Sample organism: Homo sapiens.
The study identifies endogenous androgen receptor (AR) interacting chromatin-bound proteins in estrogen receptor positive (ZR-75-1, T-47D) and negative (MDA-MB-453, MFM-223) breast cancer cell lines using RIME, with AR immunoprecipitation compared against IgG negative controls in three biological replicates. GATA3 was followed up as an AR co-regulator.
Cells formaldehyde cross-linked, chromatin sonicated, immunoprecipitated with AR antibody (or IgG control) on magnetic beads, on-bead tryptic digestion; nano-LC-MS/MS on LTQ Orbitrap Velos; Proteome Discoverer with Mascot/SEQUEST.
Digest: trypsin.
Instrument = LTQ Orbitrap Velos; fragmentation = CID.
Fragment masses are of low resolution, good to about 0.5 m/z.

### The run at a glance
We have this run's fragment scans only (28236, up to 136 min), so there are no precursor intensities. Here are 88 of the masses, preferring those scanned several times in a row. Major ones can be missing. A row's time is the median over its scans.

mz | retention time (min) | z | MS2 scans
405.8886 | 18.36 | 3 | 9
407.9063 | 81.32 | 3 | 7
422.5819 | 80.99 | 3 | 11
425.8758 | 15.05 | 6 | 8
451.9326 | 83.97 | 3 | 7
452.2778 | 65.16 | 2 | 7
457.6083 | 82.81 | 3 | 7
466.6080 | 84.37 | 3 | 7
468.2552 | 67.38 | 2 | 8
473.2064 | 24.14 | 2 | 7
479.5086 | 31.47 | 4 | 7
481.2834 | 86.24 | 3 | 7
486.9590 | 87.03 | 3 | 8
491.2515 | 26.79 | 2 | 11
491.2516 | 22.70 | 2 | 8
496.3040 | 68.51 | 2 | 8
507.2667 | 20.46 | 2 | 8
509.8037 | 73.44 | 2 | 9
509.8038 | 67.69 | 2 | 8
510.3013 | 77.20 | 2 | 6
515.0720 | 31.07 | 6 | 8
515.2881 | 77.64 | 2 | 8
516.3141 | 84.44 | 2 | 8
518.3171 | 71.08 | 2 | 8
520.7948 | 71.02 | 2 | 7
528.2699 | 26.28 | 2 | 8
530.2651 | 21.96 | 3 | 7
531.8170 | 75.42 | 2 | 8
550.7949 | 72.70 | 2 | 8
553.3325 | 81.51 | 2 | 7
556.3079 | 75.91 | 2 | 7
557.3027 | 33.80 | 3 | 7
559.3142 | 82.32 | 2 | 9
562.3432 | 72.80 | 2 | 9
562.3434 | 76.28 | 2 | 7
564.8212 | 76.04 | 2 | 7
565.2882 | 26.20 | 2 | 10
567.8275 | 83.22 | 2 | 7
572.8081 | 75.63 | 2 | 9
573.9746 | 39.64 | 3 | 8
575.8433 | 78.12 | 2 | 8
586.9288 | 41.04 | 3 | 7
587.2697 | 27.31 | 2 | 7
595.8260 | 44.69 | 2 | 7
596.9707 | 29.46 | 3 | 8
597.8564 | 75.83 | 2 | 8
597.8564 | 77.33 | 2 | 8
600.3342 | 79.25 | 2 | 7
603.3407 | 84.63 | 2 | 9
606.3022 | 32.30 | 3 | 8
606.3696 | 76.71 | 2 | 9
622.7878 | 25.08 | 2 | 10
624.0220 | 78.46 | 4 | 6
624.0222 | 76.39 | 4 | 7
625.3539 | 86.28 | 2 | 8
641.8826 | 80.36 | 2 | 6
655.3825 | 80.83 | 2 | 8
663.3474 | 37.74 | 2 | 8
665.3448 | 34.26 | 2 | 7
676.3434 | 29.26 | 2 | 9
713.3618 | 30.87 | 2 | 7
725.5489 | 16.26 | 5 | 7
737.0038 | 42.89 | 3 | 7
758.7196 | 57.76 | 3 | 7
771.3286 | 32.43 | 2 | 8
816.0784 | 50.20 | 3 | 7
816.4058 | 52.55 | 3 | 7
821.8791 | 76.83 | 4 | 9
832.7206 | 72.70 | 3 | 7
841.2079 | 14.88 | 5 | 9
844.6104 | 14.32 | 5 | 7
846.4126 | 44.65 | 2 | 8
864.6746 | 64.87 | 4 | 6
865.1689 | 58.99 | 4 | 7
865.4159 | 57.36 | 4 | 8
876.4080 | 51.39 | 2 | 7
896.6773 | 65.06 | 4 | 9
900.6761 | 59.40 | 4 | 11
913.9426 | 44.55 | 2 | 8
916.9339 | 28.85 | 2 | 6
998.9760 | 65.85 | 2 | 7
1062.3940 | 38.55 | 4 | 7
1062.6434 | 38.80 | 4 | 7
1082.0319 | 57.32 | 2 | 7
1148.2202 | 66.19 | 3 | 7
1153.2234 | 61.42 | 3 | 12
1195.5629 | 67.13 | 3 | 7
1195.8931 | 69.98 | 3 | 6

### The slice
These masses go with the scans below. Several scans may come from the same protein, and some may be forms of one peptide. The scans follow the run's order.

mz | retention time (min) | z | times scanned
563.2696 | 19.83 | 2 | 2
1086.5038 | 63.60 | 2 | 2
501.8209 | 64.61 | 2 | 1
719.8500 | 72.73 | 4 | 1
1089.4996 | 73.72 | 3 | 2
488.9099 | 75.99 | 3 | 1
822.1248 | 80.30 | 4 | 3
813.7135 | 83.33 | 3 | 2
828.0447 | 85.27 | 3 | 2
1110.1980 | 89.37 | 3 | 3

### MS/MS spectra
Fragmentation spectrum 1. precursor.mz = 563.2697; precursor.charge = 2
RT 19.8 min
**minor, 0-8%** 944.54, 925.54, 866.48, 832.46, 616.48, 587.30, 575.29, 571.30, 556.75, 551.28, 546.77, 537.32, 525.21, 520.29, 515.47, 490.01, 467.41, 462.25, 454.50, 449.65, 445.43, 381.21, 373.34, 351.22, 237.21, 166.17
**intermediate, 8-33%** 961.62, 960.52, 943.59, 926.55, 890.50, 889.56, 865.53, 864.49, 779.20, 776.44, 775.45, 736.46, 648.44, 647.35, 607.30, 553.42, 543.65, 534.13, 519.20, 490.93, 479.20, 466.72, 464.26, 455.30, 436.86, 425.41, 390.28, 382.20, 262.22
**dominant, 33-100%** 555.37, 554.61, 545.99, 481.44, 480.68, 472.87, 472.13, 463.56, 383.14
Possible sequences:
1. FNKEQQNAF (confidence 99%)
Peak assignments: 166.17 is y1, 237.21 is y2, 262.22 is b2, 351.22 is y3, 373.34 is b3-NH3, 390.28 is b3, 462.25 is y4-NH3, 479.20 is y4, 490.01 is y8++, 519.20 is b4, 520.29 is b4 M+1, 554.61 is precursor-H2O++, 607.30 is y5, 647.35 is b5, 648.44 is b5 M+1, 736.46 is y6, 775.45 is b6, 776.44 is b6 M+1, 864.49 is y7, 865.53 is y7 M+1, 889.56 is b7, 890.50 is b7 M+1, 943.59 is b8-NH3, 944.54 is b8-NH3 M+1, 960.52 is b8, 961.62 is b8 M+1

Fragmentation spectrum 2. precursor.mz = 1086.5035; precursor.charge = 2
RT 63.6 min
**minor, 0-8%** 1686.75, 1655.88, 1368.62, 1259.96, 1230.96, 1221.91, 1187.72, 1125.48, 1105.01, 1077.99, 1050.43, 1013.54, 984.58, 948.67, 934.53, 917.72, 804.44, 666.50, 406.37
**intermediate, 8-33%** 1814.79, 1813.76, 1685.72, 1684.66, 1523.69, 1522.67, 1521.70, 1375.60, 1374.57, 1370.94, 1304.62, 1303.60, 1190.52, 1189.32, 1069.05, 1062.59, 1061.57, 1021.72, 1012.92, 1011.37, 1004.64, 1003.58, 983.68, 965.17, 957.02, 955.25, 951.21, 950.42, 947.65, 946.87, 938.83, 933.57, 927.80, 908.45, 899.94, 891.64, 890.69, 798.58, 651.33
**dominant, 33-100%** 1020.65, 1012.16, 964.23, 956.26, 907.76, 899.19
Possible sequences:
1. ADNNFNKEQQNAFYEILN (confidence 99%)
Peak assignments: 651.33 is y5, 798.58 is y6, 804.44 is b7, 907.76 is b15++, 933.57 is b8, 934.53 is b8 M+1, 964.23 is b16++, 983.68 is y8, 1020.65 is b17++, 1061.57 is b9, 1062.59 is b9 M+1, 1189.32 is b10, 1303.60 is b11, 1368.62 is y11, 1374.57 is b12, 1375.60 is b12 M+1, 1521.70 is b13, 1522.67 is b13 M+1, 1684.66 is b14, 1685.72 is b14 M+1, 1813.76 is b15, 1814.79 is b15 M+1

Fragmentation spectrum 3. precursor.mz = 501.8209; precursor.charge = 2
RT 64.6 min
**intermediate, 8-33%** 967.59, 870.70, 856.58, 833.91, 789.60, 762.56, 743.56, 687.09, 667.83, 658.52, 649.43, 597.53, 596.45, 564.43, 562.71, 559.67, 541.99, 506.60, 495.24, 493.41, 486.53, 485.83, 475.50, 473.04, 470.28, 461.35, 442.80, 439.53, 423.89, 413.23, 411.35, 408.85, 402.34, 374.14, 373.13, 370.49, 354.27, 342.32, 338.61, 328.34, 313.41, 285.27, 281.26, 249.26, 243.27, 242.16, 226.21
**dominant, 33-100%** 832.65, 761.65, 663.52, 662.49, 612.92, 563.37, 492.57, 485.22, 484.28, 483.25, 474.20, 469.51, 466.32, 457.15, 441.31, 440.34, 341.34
Possible sequences:
1. GLAVVGVFLK (confidence 99%)
Peak assignments: 242.16 is b3, 341.34 is b4, 440.34 is b5, 492.57 is precursor-H2O++, 563.37 is y5, 564.43 is y5 M+1, 596.45 is b7, 662.49 is y6, 743.56 is b8 or y7-H2O, 761.65 is y7, 762.56 is y7 M+1, 832.65 is y8, 856.58 is b9

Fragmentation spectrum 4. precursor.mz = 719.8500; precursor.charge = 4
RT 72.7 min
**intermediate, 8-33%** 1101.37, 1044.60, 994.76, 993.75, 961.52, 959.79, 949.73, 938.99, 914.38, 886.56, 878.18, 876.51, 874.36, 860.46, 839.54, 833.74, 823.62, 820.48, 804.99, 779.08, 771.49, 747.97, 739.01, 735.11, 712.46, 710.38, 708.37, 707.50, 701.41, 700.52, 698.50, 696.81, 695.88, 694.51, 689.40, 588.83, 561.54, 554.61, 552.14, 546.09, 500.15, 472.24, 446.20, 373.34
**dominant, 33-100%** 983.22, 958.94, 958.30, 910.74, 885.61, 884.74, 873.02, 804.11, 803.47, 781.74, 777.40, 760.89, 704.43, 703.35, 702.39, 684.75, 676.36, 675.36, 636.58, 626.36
Possible sequences:
1. FN[Deamidated]KEQQNAFYEILHLPNLN[Deamidated]EEQR (confidence 25%)
2. FNKEQQN[Deamidated]AFYEILHLPNLN[Deamidated]EEQR (confidence 15%)
3. FN[Deamidated]KEQQNAFYEILHLPN[Deamidated]LNEEQR (confidence 10%)
4. FNKEQQN[Deamidated]AFYEILHLPN[Deamidated]LNEEQR (confidence 10%)
Peak assignments under the best match: 588.83 is b14+++, 636.58 is b10++, 739.01 is y12++, 803.47 is y13++, 910.74 is y22+++, 938.99 is b15++, 958.30 is y15++, 961.52 is b8, 1044.60 is b17++, 1101.37 is b18++

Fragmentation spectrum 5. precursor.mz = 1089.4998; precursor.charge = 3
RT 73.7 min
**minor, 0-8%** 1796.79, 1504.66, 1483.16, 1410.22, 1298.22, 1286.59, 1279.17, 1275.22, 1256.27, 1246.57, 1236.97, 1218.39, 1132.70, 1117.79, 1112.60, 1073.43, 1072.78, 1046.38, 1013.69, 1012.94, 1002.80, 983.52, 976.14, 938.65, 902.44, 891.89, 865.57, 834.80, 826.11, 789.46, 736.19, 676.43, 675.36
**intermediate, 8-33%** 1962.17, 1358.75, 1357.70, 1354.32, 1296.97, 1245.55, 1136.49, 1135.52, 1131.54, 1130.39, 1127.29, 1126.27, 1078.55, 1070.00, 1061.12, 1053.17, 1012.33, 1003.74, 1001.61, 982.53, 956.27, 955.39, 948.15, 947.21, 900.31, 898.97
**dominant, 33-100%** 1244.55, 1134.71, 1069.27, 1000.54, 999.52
Possible sequences:
1. ADNNFNKEQQ[Ammonia-loss]NAFYEILNMPNLNEEQR (confidence 30%)
2. ADNNFNKEQQN[Ammonia-loss]AFYEILNMPNLNEEQR (confidence 25%)
3. ADNNFNKEQ[Ammonia-loss]QNAFYEILNMPNLNEEQR (confidence 10%)
Peak assignments under the best match: 675.36 is y5, 898.97 is b15++, 902.44 is y7, 955.39 is b16++ or y15++, 999.52 is y8, 1000.54 is y8 M+1, 1012.33 is b17++, 1069.27 is b18++, 1112.60 is y9-H2O, 1130.39 is y9, 1131.54 is y9 M+1, 1134.71 is b19++, 1244.55 is y10, 1245.55 is y10 M+1, 1286.59 is b11, 1296.97 is b22++, 1357.70 is y11, 1358.75 is y11 M+1, 1504.66 is b13, 1796.79 is b15

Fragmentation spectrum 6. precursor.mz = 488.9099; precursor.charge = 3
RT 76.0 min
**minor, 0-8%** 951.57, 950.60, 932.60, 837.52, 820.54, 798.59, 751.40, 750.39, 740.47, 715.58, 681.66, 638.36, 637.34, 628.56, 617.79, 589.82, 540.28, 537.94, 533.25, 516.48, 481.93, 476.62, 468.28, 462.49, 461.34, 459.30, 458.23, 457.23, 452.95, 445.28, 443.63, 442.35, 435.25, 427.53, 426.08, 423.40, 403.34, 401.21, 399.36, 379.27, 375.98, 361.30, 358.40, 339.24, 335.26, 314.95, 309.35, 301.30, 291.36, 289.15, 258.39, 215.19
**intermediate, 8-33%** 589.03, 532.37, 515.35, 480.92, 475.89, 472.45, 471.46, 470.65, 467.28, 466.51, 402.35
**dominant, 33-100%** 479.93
Possible sequences:
1. DGGERISMPLDFK (confidence 85%)
Peak assignments: 258.39 is b5++, 314.95 is b6++, 358.40 is b7++, 375.98 is y6++, 475.89 is y8++, 515.35 is b5, 516.48 is b5 M+1, 628.56 is b6, 750.39 is y6, 950.60 is y8, 951.57 is y8 M+1

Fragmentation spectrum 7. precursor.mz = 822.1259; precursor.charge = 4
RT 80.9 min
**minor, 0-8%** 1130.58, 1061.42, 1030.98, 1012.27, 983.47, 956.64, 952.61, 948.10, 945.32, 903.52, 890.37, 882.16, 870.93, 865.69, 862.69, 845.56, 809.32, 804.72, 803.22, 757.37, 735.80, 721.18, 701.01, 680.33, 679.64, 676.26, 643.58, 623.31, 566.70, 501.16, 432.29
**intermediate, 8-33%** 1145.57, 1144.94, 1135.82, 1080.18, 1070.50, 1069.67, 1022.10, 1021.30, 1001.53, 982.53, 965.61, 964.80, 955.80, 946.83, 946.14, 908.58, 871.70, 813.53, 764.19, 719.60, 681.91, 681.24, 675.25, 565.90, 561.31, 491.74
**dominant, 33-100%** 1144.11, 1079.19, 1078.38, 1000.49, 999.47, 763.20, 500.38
Possible sequences:
1. ADNNFNKEQQ[Deamidated]N[Deamidated]AFYEILNMPNLNEEQR (confidence 30%)
2. ADNNFNKEQ[Deamidated]QN[Deamidated]AFYEILNMPNLNEEQR (confidence 10%)
3. ADNNFNKEQQN[Deamidated]AFYEILN[Deamidated]MPNLNEEQR (confidence 5%)
4. ADN[Deamidated]NFNKEQQN[Deamidated]AFYEILNMPNLNEEQR (confidence 5%)
Peak assignments under the best match: 432.29 is y3, 500.38 is y8++, 561.31 is y4, 565.90 is y9++, 675.25 is y5, 882.16 is y14++, 908.58 is b15++, 955.80 is y15++ or b16-H2O++, 964.80 is b16++, 999.47 is y8, 1000.49 is y8 M+1, 1021.30 is b17++, 1061.42 is b9, 1069.67 is b18-H2O++, 1078.38 is b18++, 1130.58 is y9, 1144.11 is b19++

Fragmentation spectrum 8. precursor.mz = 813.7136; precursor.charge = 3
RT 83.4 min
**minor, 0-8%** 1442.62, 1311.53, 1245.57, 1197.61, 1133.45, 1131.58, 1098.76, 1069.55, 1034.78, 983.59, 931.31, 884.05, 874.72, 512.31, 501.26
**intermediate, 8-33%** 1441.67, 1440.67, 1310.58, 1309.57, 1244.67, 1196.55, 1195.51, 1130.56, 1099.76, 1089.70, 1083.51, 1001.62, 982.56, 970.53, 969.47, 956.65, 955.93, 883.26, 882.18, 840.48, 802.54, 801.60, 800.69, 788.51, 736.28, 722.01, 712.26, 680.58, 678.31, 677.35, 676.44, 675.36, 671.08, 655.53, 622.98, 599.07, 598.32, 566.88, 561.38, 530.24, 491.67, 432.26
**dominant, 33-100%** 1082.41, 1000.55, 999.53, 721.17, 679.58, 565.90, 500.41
Possible sequences:
1. DQQSAFYEILNMPNLNEEQR (confidence 99%)
Peak assignments: 432.26 is y3, 500.41 is y8++, 512.31 is b5-H2O, 530.24 is b5, 561.38 is y4, 565.90 is y9++, 598.32 is b10++, 622.98 is y10++, 655.53 is b11++, 675.36 is y5, 677.35 is b6, 678.31 is b6 M+1, 679.58 is y11++, 721.17 is b12++, 736.28 is y12++, 788.51 is y6, 800.69 is y13++, 840.48 is b7, 882.18 is y14++, 883.26 is b15++, 955.93 is y15++, 969.47 is b8, 970.53 is b8 M+1, 999.53 is y8, 1000.55 is y8 M+1, 1034.78 is y17++, 1082.41 is b9, 1083.51 is b9 M+1, 1089.70 is y18-H2O++, 1098.76 is y18++, 1130.56 is y9, 1131.58 is y9 M+1, 1195.51 is b10, 1196.55 is b10 M+1, 1244.67 is y10, 1245.57 is y10 M+1, 1309.57 is b11, 1310.58 is b11 M+1, 1440.67 is b12, 1441.67 is b12 M+1

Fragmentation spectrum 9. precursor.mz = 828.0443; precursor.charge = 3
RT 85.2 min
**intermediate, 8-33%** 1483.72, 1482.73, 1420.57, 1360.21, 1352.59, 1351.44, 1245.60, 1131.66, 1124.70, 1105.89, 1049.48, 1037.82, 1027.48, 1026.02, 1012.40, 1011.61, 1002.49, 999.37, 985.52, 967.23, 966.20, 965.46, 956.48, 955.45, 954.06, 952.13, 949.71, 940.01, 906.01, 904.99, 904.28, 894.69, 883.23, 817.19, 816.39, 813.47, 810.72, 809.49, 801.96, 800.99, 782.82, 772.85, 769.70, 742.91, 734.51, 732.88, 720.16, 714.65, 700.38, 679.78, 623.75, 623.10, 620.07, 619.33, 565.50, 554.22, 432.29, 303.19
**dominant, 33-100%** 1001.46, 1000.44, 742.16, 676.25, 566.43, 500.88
Possible sequences: not identified

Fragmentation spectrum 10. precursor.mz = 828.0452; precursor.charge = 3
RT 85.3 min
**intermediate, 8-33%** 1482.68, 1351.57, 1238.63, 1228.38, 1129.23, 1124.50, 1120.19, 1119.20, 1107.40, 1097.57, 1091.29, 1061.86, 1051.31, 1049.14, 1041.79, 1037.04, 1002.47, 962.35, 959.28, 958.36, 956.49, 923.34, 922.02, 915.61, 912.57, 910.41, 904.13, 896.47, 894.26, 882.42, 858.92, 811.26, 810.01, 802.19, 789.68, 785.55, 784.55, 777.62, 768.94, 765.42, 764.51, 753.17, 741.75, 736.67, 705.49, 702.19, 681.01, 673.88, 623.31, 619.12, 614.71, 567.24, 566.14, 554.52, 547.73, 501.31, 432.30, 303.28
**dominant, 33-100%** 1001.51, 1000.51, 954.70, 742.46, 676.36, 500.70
Possible sequences:
1. EQQN[Deamidated]AFYEILNMPNLN[Deamidated]EEQR (confidence 70%)
2. EQ[Deamidated]QNAFYEILNMPNLN[Deamidated]EEQR (confidence 10%)
3. EQQ[Deamidated]NAFYEILNMPNLN[Deamidated]EEQR (confidence 10%)
Peak assignments under the best match: 303.28 is y2, 432.30 is y3, 500.70 is y8++, 501.31 is b4, 623.31 is y10++, 676.36 is y5, 736.67 is y12++, 882.42 is b7 or y14++, 904.13 is b15++, 1000.51 is y8, 1001.51 is y8 M+1, 1049.14 is y17++, 1124.50 is b9, 1351.57 is b11, 1482.68 is b12

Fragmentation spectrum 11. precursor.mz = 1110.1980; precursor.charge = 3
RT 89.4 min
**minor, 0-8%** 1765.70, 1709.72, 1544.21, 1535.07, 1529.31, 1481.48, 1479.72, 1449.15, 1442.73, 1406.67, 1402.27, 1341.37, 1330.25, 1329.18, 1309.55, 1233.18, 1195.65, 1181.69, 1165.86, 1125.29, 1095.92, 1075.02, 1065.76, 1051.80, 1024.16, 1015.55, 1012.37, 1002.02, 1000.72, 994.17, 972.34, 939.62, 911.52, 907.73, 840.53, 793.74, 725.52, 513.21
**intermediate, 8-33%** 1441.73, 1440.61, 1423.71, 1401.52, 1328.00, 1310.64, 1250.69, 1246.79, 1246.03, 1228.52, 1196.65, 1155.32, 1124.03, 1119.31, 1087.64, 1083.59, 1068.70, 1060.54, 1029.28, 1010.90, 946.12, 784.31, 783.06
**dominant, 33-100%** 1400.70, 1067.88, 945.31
Possible sequences:
1. DQQSAFYEILNMPNLN[Deamidated]EEQRN[Deamidated]GFIQSLK (confidence 45%)
2. DQQSAFYEILNMPNLNEEQ[Deamidated]RN[Deamidated]GFIQSLK (confidence 10%)
3. DQQSAFYEILNMPN[Deamidated]LNEEQRN[Deamidated]GFIQSLK (confidence 10%)
4. DQQSAFYEILNMPNLNEEQRN[Deamidated]GFIQ[Deamidated]SLK (confidence 10%)
Peak assignments under the best match: 513.21 is b5-NH3, 725.52 is y12++, 783.06 is y13++, 840.53 is b7, 945.31 is y16++, 1010.90 is y17++, 1029.28 is y26+++, 1060.54 is b18-H2O++, 1067.88 is y18++, 1124.03 is y19++, 1195.65 is b10, 1309.55 is b11, 1423.71 is b12-NH3, 1440.61 is b12, 1441.73 is b12 M+1

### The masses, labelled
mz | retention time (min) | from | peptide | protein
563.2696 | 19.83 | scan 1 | FNKEQQNAF | spa of Staphylococcus aureus, a contaminant
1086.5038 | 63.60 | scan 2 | ADNNFNKEQQNAFYEILN | spa of Staphylococcus aureus, a contaminant
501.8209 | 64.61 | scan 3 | GLAVVGVFLK | CA2 of Bos taurus, a contaminant
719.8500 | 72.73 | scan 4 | FN[Deamidated]KEQQNAFYEILHLPNLN[Deamidated]EEQR (only a guess) | spa of Staphylococcus aureus, a contaminant, if the peptide is right
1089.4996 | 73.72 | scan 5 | ADNNFNKEQQ[Ammonia-loss]NAFYEILNMPNLNEEQR (only a guess) | spa of Staphylococcus aureus, a contaminant, if the peptide is right
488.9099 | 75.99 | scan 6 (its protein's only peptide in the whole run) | DGGERISMPLDFK | MAP3K11 (rests on one peptide)
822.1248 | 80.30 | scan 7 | ADNNFNKEQQ[Deamidated]N[Deamidated]AFYEILNMPNLNEEQR (only a guess) | spa of Staphylococcus aureus, a contaminant, if the peptide is right
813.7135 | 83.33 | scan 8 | DQQSAFYEILNMPNLNEEQR | spa of Staphylococcus aureus, a contaminant
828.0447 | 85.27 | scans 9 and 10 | EQQN[Deamidated]AFYEILNMPNLN[Deamidated]EEQR (site uncertain) | spa of Staphylococcus aureus, a contaminant
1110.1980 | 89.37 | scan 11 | DQQSAFYEILNMPNLN[Deamidated]EEQRN[Deamidated]GFIQSLK (only a guess) | spa of Staphylococcus aureus, a contaminant, if the peptide is right

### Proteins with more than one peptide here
- Scans 1, 2, 8 and 10: 4 peptides of Immunoglobulin G-binding protein A (spa, P38507, Staphylococcus aureus), a common contaminant. These scans cover residues 103-122 and 154-180 of its 508 residues. Scans 4, 5, 7 and 11 may belong here too.